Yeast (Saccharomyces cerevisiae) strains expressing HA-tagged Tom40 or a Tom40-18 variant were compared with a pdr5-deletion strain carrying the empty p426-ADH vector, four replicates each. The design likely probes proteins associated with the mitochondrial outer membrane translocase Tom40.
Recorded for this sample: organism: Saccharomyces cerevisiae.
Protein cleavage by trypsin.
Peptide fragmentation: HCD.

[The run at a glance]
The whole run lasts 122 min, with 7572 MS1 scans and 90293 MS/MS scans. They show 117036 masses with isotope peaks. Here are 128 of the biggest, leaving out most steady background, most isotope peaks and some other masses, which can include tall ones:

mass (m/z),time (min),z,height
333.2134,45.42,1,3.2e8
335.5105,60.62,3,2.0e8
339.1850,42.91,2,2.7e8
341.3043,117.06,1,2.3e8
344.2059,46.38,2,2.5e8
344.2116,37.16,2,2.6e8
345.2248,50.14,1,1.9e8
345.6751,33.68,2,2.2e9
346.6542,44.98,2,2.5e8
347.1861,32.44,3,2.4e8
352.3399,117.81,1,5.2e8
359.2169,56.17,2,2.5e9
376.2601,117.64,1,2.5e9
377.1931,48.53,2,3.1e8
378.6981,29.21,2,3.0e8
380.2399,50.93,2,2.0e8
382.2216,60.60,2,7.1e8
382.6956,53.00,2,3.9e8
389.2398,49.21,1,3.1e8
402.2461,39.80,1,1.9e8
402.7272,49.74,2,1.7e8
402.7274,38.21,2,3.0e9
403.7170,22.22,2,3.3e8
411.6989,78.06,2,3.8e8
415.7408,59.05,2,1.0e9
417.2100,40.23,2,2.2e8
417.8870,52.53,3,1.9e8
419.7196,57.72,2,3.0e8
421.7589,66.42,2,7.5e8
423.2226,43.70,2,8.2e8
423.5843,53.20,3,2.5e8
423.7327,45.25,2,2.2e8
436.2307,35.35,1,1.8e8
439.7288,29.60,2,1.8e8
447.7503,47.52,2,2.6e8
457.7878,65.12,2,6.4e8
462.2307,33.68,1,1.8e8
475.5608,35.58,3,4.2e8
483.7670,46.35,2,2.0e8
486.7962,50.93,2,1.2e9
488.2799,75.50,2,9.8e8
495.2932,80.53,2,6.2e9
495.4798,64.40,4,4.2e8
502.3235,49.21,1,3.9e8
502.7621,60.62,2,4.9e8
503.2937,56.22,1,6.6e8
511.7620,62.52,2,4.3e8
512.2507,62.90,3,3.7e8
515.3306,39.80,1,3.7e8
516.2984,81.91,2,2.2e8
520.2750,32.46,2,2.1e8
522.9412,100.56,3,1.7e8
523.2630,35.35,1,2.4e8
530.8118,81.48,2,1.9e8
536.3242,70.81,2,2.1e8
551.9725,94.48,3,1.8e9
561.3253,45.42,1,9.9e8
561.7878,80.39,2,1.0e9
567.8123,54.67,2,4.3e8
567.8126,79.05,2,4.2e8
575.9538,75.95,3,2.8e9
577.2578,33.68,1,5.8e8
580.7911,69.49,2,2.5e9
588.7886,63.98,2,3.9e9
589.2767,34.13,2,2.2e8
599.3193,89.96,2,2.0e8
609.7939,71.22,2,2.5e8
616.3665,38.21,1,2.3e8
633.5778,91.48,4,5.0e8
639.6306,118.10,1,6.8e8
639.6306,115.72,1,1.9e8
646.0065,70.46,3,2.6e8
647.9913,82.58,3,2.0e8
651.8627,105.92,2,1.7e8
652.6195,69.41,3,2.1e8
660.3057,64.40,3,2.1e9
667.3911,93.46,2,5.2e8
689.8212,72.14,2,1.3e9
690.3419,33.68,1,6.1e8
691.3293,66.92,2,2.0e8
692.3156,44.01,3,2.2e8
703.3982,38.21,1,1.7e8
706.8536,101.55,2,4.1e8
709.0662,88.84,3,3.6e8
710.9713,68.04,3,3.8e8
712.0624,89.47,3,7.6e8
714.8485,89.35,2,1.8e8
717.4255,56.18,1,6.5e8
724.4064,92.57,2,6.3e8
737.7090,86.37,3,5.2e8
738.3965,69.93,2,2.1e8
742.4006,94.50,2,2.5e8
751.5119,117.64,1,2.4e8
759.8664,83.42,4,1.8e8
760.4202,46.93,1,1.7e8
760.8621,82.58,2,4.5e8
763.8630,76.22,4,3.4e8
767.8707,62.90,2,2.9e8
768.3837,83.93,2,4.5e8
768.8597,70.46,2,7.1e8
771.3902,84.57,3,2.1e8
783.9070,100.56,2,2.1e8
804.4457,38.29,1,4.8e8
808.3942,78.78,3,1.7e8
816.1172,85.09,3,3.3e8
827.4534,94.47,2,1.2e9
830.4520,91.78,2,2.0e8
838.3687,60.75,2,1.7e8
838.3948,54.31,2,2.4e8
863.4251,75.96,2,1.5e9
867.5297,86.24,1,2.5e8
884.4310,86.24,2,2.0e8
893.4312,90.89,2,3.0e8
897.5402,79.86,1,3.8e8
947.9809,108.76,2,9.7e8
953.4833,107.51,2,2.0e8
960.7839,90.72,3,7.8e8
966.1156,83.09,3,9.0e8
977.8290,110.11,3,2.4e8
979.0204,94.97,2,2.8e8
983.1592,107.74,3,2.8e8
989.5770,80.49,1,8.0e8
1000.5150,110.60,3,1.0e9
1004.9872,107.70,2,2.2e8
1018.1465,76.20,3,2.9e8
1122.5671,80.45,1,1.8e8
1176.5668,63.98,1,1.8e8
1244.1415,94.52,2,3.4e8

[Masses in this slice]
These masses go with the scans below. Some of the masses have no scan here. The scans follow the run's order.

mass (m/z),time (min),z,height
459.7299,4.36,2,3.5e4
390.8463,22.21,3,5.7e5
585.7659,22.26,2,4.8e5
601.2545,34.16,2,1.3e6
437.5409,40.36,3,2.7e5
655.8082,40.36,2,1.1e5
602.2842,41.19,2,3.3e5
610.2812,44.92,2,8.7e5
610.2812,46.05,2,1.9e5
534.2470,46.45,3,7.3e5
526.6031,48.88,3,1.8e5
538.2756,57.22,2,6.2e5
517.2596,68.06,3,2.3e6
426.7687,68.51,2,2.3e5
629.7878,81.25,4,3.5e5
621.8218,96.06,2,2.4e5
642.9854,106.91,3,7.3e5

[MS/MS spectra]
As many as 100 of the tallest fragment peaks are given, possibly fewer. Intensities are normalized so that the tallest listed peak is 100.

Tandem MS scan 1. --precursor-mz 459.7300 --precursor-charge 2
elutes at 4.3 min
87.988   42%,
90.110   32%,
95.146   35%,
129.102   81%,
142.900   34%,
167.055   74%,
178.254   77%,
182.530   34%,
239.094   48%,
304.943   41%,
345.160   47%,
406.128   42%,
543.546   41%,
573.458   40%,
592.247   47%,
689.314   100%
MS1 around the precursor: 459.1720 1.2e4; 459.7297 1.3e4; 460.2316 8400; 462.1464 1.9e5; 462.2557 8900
Peak identities: 345.160 [y6^2+]; 689.314 [y6]
Best candidate: KTDDQKSP
Confidence: toss-up

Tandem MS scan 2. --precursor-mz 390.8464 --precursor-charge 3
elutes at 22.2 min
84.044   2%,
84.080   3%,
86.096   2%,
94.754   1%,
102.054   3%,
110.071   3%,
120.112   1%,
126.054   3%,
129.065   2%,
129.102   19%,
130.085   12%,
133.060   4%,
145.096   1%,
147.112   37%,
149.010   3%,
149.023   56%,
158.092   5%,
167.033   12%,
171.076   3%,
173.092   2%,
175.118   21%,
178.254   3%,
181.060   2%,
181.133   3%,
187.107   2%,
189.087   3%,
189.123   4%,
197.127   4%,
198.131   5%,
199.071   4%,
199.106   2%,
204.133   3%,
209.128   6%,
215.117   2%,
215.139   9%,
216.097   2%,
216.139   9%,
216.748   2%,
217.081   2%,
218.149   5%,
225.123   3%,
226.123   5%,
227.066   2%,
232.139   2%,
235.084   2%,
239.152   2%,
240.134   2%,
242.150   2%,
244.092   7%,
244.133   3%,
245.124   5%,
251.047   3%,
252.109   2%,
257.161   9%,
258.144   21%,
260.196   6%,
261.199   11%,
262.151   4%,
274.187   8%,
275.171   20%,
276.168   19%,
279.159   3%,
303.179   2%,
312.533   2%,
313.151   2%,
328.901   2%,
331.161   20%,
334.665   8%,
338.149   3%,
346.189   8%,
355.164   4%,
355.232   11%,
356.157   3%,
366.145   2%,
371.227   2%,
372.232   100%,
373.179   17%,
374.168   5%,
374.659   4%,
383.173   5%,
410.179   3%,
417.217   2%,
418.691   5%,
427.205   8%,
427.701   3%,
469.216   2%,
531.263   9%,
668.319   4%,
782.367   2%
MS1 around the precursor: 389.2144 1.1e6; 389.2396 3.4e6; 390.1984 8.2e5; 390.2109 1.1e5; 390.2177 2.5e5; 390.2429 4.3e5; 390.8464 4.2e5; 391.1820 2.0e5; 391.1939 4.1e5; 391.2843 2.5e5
Peak identities: 84.044 [immonium E-H2O]; 102.054 [a1]; 110.071 [immonium H]; 158.092 [y1-NH3]; 175.118 [y1]; 189.087 [a2]; 199.071 [b2-H2O]; 217.081 [b2]; 303.179 [y2]; 334.665 [y5^2+]; 383.173 [y6-NH3^2+]; 417.217 [y3]; 418.691 [y7-NH3^2+]; 427.205 [y7^2+]; 469.216 [y8-NH3^2+]; 531.263 [y4]; 668.319 [y5]; 782.367 [y6]
Best candidate: ESTANHNNQR
Confidence: very likely

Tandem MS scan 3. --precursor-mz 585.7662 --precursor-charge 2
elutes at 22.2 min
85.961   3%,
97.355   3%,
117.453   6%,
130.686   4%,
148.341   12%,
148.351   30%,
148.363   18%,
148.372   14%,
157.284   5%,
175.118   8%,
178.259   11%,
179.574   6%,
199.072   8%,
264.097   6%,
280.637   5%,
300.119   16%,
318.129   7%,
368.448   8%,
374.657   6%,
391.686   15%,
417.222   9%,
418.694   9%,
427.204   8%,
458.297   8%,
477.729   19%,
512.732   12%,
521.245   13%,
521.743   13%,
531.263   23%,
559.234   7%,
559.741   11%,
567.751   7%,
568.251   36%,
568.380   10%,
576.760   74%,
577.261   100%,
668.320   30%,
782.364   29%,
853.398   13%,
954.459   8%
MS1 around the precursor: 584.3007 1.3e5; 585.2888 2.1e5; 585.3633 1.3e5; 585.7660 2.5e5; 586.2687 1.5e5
The same neutral mass as scan 2, at another charge and at about the same time. Shared peaks include scan 2's y1, y3, y4, y5, y6 and y7^2+.
Peak identities: 175.118 [y1]; 199.072 [b2-H2O]; 300.119 [b3-H2O]; 318.129 [b3]; 391.686 [y6^2+]; 417.222 [y3]; 418.694 [y7-NH3^2+]; 427.204 [y7^2+]; 477.729 [y8^2+]; 512.732 [y9-NH3^2+]; 521.245 [y9^2+]; 521.743 [y9^2+ isotope]; 531.263 [y4]; 576.760 [p-H2O^2+]; 577.261 [p-H2O^2+ isotope]; 668.320 [y5]; 782.364 [y6]; 853.398 [y7]
Best candidate: ESTANHNNQR
Confidence: near certain

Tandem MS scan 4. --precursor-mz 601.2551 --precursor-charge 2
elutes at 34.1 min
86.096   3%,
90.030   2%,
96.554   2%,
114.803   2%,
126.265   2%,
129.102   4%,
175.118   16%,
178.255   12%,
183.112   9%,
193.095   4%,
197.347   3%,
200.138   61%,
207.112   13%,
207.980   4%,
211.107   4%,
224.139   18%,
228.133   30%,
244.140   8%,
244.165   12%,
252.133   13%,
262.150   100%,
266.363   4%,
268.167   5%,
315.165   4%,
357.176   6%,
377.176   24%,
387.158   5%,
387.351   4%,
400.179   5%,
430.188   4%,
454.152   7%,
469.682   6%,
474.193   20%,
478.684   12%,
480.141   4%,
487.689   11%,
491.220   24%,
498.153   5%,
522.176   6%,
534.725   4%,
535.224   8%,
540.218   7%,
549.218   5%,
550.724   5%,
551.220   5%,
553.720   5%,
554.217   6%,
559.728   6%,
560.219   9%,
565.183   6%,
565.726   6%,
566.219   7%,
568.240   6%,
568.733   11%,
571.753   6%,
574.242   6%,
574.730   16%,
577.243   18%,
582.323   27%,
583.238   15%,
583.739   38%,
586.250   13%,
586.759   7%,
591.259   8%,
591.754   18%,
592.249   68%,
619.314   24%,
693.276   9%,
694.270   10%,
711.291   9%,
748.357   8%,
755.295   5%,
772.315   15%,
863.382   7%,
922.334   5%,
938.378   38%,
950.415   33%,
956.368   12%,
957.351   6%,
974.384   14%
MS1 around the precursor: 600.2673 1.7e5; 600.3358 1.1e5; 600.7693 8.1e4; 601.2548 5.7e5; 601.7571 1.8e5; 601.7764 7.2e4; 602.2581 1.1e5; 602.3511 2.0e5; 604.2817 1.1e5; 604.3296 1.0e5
Peak identities: 86.096 [immonium L/I]; 175.118 [y1]; 200.138 [a2]; 211.107 [b2-NH3]; 228.133 [b2]; 244.140 [y2-H2O]; 262.150 [y2]; 315.165 [b3]; 377.176 [y3]; 454.152 [b4]; 474.193 [y4-NH3]; 478.684 [y8-H2O^2+]; 487.689 [y8^2+]; 491.220 [y4]; 535.224 [y9-H2O^2+]; 565.183 [b5-H2O]; 592.249 [p-H2O^2+]; 619.314 [y5]; 693.276 [b6-H2O]; 694.270 [b6-NH3]; 711.291 [b6]; 748.357 [y6]; 922.334 [b8-H2O]; 956.368 [y8-H2O]; 957.351 [y8-NH3]; 974.384 [y8]
Best candidate: NLSDEKNDSR with an aluminium ion in place of three protons (+23.958 Da) (unlocalised)
Confidence: very likely

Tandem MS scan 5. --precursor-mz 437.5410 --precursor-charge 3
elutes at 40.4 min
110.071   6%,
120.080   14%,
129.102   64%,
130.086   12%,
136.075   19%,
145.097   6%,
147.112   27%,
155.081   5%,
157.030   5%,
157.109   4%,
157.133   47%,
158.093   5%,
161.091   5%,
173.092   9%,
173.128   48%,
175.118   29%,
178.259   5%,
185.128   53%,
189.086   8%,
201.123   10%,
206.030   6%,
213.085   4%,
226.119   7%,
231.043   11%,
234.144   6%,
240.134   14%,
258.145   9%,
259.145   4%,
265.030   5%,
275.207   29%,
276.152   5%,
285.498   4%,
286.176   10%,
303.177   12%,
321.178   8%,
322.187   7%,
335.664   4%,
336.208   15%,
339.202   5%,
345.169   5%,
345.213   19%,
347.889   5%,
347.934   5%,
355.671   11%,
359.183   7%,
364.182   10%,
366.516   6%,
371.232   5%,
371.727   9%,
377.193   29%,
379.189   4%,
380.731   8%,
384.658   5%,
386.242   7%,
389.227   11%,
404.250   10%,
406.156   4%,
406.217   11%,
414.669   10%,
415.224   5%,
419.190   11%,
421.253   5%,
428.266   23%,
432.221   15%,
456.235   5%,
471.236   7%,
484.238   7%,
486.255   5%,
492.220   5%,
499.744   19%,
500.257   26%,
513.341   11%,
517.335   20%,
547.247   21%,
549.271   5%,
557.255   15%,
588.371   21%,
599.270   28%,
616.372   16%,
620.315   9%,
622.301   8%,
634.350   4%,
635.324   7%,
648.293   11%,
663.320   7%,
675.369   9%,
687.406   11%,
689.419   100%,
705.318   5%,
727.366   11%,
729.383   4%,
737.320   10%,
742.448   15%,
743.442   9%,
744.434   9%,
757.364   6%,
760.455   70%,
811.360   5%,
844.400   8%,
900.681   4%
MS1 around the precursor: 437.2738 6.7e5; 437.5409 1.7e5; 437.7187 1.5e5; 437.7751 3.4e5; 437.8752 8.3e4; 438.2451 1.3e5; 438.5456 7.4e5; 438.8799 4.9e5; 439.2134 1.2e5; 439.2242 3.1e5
Peak identities: 136.075 [immonium Y]; 157.109 [y1-H2O]; 158.093 [y1-NH3]; 175.118 [y1]; 303.177 [y3]; 432.221 [y4]; 500.257 [b4]; 547.247 [y5]; 635.324 [a5]; 648.293 [y6]; 663.320 [b5]; 811.360 [y7]
Best candidate: RNTQYTDEAGR
Confidence: very likely

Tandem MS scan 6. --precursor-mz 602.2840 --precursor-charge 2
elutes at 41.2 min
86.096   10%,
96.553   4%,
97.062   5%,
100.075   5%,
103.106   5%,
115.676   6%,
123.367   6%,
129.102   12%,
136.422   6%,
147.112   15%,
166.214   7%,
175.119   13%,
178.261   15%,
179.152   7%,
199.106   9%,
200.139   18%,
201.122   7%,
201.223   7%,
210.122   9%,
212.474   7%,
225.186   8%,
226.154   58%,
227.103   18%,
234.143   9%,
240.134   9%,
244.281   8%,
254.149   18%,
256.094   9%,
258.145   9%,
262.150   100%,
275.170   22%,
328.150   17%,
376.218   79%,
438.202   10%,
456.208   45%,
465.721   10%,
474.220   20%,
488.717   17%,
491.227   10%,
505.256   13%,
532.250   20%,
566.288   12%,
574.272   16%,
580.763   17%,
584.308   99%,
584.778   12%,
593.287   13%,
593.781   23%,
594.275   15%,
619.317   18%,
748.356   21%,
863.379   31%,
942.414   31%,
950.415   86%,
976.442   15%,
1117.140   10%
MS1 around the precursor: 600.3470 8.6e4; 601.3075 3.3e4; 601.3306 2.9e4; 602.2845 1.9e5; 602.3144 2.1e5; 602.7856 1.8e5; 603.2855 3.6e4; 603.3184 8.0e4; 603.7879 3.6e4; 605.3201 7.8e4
Compared with scan 4, the neutral mass is about 2.06 Da heavier. Recurring here: that scan's y1, y2, y5 and y6. Moved by the same mass: scan 4's b4 to 456.208.
Peak identities: 86.096 [immonium L/I]; 175.119 [y1]; 201.122 [internal LS]; 226.154 [a2]; 240.134 [internal EK-H2O]; 254.149 [b2]; 258.145 [internal EK]; 262.150 [y2]; 438.202 [b4-H2O]; 456.208 [b4]; 532.250 [y9^2+]; 619.317 [y5]; 748.356 [y6]; 863.379 [y7]; 942.414 [b8]; 950.415 [y8]
Best candidate: (+26)-NLSDEKNDSR
Confidence: very likely

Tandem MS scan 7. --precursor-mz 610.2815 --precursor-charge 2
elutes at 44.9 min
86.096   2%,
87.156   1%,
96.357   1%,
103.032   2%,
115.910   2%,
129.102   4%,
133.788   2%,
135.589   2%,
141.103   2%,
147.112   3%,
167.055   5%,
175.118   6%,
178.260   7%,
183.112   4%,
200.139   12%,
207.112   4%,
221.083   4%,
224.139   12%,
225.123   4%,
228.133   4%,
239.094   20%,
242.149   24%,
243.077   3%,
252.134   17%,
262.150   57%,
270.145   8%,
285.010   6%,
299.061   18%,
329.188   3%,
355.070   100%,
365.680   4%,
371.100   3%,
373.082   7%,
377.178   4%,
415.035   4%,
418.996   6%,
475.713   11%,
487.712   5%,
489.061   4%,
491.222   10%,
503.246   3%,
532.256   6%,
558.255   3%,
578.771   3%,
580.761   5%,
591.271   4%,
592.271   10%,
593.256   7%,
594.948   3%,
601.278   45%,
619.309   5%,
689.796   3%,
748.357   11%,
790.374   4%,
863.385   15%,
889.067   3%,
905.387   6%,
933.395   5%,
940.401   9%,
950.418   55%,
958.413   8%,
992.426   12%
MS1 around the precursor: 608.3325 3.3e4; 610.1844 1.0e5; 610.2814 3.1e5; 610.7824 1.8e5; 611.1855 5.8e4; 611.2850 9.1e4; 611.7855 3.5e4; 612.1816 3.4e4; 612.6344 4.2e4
Peak identities: no assignments
Best candidate: not identified

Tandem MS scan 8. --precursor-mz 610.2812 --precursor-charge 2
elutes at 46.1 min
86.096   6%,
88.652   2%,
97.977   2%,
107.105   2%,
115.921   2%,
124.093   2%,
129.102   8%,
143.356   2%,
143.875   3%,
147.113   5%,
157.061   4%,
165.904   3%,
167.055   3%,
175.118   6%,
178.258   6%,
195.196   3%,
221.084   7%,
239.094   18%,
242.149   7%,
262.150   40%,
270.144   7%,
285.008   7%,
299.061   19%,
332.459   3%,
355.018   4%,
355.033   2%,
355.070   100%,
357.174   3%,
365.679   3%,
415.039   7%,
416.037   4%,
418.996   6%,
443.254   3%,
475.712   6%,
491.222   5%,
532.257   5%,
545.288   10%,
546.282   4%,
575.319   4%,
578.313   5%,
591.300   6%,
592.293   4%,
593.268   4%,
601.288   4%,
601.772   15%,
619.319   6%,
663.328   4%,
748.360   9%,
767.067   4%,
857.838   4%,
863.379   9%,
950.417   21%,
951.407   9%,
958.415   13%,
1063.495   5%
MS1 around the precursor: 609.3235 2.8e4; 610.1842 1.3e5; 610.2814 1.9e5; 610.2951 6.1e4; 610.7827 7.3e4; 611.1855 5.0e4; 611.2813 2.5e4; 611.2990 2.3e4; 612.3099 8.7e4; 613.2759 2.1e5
Relative to scan 6, this peptide measures about 15.99 Da heavier. The peaks in common include that scan's y1, y2, y5, y6, y7, y8 and y9^2+. Shifted by that mass: scan 6's b2 to 270.144, b8 to 958.415.
Peak identities: 86.096 [immonium L/I]; 157.061 [b1]; 175.118 [y1]; 242.149 [a2]; 262.150 [y2]; 270.144 [b2]; 357.174 [b3]; 365.679 [y6-H2O^2+]; 475.712 [y8^2+]; 491.222 [y4]; 532.257 [y9^2+]; 601.288 [p-H2O^2+]; 601.772 [p-NH3^2+]; 619.319 [y5]; 748.360 [y6]; 863.379 [y7]; 950.417 [y8]; 958.415 [b8]; 1063.495 [y9]
Best candidate: (ac)-NLSDEKNDSR
Confidence: very likely

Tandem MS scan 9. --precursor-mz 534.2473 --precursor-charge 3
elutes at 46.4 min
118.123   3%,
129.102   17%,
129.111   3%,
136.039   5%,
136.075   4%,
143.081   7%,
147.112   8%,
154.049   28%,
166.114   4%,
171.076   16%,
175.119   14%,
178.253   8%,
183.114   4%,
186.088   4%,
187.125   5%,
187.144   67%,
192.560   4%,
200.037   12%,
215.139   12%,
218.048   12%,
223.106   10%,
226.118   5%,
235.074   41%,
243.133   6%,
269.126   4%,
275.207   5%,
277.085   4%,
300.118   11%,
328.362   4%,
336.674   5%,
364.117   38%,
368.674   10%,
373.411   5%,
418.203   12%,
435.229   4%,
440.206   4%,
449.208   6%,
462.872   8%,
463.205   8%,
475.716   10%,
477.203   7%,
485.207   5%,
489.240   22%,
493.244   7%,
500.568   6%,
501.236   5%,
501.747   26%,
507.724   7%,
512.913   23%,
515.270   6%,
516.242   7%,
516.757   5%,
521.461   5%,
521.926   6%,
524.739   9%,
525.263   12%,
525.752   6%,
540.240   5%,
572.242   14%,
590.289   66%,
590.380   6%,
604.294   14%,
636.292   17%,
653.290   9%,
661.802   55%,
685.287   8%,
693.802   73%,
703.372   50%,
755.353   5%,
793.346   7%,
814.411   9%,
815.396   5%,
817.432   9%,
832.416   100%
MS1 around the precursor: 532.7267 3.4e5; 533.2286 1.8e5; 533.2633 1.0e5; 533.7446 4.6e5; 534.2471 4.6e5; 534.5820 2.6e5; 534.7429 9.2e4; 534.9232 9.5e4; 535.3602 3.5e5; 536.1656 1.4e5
Peak identities: 136.075 [immonium Y]; 166.114 [y2^2+]; 175.119 [y1]; 187.144 [a2]; 215.139 [b2]; 336.674 [y5-CH4SO^2+]; 368.674 [y5^2+]; 462.872 [y10^3+]; 463.205 [y10^3+ isotope]; 500.568 [y11^3+]; 507.724 [y7^2+]; 512.913 [p-CH4SO^3+]; 540.240 [y8-CH4SO^2+]; 572.242 [y8^2+]; 636.292 [y9^2+]; 661.802 [y10-CH4SO^2+]; 685.287 [y10-NH3^2+]; 693.802 [y10^2+]
Best candidate: TIDKEYDM(ox)EERR
Confidence: near certain

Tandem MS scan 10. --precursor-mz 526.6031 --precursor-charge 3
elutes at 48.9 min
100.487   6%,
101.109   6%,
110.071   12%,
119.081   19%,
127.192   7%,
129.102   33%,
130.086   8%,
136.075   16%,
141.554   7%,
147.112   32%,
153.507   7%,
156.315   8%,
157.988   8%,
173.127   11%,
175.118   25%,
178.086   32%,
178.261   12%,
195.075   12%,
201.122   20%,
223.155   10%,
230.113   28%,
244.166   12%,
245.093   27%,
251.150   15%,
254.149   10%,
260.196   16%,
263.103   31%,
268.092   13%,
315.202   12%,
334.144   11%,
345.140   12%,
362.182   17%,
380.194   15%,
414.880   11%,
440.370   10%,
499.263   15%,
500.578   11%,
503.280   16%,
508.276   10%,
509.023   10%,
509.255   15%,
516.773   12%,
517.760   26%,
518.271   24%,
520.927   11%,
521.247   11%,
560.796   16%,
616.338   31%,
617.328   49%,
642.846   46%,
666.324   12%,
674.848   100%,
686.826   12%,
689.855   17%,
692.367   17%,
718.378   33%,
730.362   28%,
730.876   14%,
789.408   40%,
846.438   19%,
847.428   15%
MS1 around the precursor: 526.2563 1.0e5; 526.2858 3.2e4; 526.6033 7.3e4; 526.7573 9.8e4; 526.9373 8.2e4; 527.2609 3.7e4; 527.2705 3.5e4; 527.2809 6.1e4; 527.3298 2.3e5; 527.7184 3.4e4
Peak identities: 129.102 [y1-H2O]; 130.086 [y1-NH3]; 147.112 [y1]; 230.113 [b2]; 345.140 [b3]; 503.280 [y8^2+]; 520.927 [p-NH3^3+]; 560.796 [y9^2+]; 617.328 [y10^2+]; 642.846 [y11-CH4SO^2+]; 666.324 [y11-NH3^2+]; 674.848 [y11^2+]; 692.367 [y5]; 730.362 [y12-NH3^2+]
Best candidate: TQDIDNAKEM(ox)LRK
Confidence: near certain

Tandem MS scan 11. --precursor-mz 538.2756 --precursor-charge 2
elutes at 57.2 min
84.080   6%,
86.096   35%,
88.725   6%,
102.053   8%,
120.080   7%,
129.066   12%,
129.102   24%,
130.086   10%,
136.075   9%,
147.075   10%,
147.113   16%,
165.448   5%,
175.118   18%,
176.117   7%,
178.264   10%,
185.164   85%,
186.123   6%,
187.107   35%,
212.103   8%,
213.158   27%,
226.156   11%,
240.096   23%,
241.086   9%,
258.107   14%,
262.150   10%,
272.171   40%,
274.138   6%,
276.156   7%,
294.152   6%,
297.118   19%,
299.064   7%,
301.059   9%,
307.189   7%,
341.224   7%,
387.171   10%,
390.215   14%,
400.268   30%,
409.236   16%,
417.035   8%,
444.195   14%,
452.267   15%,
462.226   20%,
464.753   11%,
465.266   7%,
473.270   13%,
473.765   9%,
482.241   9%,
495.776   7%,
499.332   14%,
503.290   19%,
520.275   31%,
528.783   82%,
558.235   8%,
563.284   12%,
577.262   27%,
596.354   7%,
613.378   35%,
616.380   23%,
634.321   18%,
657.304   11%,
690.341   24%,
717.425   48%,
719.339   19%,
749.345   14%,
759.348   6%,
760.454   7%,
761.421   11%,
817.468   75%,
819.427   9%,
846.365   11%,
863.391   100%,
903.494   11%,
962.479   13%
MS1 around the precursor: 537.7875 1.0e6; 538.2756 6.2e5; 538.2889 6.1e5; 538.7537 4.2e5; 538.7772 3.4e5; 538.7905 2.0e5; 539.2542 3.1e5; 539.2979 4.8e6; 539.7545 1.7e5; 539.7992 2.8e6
Peak identities: 84.080 [immonium K-NH3]; 86.096 [immonium L/I]; 102.053 [immonium E]; 129.102 [y1-H2O]; 130.086 [y1-NH3]; 147.113 [y1]; 185.164 [a2]; 213.158 [b2]; 276.156 [y2]; 563.284 [y4]; 634.321 [y5]; 749.345 [y6]; 846.365 [y7-NH3]; 863.391 [y7]
Best candidate: LVNDAC[+71.0371]IEK
Confidence: very likely

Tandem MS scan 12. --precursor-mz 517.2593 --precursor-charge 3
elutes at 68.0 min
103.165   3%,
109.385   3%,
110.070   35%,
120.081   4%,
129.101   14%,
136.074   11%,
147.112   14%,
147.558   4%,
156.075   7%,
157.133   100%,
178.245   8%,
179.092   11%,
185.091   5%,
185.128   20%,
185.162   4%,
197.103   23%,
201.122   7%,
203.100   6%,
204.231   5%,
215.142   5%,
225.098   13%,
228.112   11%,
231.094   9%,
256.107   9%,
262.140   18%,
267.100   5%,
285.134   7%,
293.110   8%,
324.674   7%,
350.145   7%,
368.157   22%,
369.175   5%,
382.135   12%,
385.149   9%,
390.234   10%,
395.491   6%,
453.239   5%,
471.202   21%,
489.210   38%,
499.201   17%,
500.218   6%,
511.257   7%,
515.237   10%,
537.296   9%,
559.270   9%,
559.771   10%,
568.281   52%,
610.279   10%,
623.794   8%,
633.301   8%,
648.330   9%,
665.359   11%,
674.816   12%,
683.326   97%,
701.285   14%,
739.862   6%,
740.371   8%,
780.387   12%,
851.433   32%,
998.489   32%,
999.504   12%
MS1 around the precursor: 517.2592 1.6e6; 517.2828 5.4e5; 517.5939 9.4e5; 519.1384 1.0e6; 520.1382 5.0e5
Peak identities: 110.070 [immonium H]; 120.081 [immonium F]; 129.101 [y1-H2O]; 147.112 [y1]; 157.133 [a2]; 185.128 [b2]; 262.140 [y2]; 285.134 [internal HF]; 324.674 [y5-NH3^2+]; 350.145 [internal TEH-H2O]; 368.157 [internal TEH]; 390.234 [y3]; 511.257 [p-H2O^3+]; 537.296 [y4]; 559.270 [y9-H2O^2+]; 559.771 [y9-NH3^2+]; 568.281 [y9^2+]; 623.794 [y10-H2O^2+]; 648.330 [y5-NH3]; 665.359 [y5]; 674.816 [y11-NH3^2+]; 683.326 [y11^2+]; 739.862 [y12^2+]; 740.371 [y12^2+ isotope]; 780.387 [y6]; 851.433 [y7]; 998.489 [y8]
Best candidate: AITEHFADQFKDK
Confidence: near certain

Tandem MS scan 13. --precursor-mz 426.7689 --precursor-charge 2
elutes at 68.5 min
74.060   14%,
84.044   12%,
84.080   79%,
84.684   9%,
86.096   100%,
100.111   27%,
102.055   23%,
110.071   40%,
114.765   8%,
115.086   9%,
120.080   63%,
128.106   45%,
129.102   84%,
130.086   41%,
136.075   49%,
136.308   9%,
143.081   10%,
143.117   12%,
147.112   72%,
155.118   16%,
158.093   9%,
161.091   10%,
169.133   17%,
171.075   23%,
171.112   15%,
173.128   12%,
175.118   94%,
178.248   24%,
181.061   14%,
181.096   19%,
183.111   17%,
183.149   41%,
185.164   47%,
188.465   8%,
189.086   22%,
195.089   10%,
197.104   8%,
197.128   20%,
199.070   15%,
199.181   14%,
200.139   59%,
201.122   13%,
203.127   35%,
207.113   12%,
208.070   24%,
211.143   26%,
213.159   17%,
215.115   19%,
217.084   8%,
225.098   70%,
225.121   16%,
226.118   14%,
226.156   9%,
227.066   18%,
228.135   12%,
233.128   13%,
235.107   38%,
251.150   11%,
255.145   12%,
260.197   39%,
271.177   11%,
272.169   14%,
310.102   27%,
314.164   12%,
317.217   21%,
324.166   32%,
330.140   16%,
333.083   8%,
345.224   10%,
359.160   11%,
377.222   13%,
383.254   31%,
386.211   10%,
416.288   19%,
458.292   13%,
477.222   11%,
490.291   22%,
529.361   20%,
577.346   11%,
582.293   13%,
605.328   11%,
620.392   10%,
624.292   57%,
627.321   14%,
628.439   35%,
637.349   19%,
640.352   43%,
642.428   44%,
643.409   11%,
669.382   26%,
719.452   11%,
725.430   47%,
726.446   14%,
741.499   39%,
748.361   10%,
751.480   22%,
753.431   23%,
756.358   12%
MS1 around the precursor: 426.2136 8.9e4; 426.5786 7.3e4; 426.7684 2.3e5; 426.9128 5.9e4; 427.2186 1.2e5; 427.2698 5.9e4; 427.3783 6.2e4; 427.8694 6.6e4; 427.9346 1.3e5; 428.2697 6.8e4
Peak identities: 84.080 [immonium K-NH3]; 86.096 [immonium L/I]; 110.071 [immonium H]; 129.102 [y1-H2O]; 130.086 [y1-NH3]; 147.112 [y1]; 197.104 [a2]; 225.098 [b2]; 260.197 [y2]; 317.217 [y3]; 324.166 [b3]; 383.254 [y7^2+]; 416.288 [y4]; 628.439 [y6]
Best candidate: SHVIVGLK
Confidence: near certain

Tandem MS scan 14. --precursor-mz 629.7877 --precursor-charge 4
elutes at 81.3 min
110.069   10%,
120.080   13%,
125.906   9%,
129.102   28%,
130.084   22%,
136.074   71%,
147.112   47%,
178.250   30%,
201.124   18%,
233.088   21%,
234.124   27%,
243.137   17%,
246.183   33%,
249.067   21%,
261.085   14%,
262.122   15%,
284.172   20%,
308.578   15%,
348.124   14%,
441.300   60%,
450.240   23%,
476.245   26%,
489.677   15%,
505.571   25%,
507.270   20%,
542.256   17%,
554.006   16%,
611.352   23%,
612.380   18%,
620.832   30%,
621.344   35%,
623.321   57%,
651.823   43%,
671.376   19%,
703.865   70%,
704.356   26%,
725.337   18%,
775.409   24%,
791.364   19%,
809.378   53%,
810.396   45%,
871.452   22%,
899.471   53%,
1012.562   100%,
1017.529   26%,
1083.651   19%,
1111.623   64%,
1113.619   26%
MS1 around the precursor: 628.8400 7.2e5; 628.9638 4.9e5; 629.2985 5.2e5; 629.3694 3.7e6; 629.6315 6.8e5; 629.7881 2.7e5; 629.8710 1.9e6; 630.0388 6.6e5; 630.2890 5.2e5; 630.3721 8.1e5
Peak identities: 110.069 [immonium H]; 120.080 [immonium F]; 136.074 [immonium Y]; 476.245 [y4]; 611.352 [b5]; 623.321 [y5]; 651.823 [b11^2+]; 725.337 [b12^2+]; 791.364 [y7-H2O]; 809.378 [y7]
Best candidate: RAFVHWYVGEGM(ox)EEGEFTEAR
Confidence: very likely

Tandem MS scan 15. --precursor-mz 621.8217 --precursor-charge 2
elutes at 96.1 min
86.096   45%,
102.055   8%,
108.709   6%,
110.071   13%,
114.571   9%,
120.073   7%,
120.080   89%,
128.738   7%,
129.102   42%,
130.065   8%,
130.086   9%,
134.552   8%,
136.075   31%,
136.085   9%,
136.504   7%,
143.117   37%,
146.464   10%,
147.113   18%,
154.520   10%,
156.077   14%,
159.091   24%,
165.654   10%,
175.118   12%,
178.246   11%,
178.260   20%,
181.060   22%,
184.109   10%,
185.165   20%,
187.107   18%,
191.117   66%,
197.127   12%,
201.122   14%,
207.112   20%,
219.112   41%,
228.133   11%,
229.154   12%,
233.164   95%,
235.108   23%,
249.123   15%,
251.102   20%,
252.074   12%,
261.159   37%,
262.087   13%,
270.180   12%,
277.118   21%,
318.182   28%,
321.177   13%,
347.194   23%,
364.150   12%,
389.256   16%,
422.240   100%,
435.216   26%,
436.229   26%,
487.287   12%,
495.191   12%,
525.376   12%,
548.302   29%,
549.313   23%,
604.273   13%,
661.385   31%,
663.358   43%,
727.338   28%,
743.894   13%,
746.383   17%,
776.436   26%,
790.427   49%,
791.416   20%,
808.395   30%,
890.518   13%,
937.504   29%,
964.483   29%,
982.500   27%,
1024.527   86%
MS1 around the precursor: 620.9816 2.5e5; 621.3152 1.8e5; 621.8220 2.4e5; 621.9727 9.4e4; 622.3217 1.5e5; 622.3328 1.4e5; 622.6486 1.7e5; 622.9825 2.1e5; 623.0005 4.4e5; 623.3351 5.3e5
Peak identities: 86.096 [immonium L/I]; 102.055 [immonium E]; 120.080 [immonium F]; 129.102 [y1-H2O]; 130.086 [y1-NH3]; 147.113 [y1]; 191.117 [a2]; 219.112 [b2]; 321.177 [y3]; 364.150 [internal SFE]; 435.216 [y4]; 548.302 [y5]; 661.385 [y6]; 790.427 [y7]; 937.504 [y8]; 1024.527 [y9]
Best candidate: AFSFELLNSSK
Confidence: near certain

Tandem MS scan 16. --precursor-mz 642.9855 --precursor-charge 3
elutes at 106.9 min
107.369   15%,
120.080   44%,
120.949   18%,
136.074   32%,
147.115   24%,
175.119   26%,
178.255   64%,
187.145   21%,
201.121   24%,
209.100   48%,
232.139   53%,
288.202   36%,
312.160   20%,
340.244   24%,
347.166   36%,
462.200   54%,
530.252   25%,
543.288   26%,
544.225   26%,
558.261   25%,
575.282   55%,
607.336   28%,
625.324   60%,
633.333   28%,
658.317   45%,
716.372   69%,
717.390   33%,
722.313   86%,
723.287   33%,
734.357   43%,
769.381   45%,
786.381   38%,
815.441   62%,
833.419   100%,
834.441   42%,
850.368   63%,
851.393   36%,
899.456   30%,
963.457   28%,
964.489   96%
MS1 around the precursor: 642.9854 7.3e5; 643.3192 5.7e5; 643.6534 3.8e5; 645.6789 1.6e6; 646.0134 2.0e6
Peak identities: 175.119 [y1]; 201.121 [internal TV]; 209.100 [b2]; 232.139 [y2]; 347.166 [y3]; 575.282 [y5]; 633.333 [b6]; 658.317 [y6-CH4SO]; 716.372 [b7-H2O]; 722.313 [y6]; 815.441 [b8-H2O]; 850.368 [y7]; 899.456 [y8-CH4SO]; 963.457 [y8]; 964.489 [b9]
Best candidate: AHPDVLTVMLQM(ox)LDDGR
Confidence: near certain

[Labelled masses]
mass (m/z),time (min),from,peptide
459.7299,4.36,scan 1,KTDDQKSP (uncertain)
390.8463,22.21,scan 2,ESTANHNNQR
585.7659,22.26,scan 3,ESTANHNNQR
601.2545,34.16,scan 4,"NLSDEKNDSR and an aluminium ion in place of three protons (+23.958 Da), position not fixed by the fragments"
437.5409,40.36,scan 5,RNTQYTDEAGR
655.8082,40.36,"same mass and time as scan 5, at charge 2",RNTQYTDEAGR
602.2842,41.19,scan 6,(+26)-NLSDEKNDSR
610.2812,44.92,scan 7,unknown
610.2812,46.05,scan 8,(ac)-NLSDEKNDSR
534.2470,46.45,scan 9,TIDKEYDM(ox)EERR
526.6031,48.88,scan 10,TQDIDNAKEM(ox)LRK
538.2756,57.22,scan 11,LVNDAC[+71.0371]IEK
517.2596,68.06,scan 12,AITEHFADQFKDK
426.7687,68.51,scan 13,SHVIVGLK
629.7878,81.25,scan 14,RAFVHWYVGEGM(ox)EEGEFTEAR
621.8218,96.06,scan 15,AFSFELLNSSK
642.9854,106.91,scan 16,AHPDVLTVMLQM(ox)LDDGR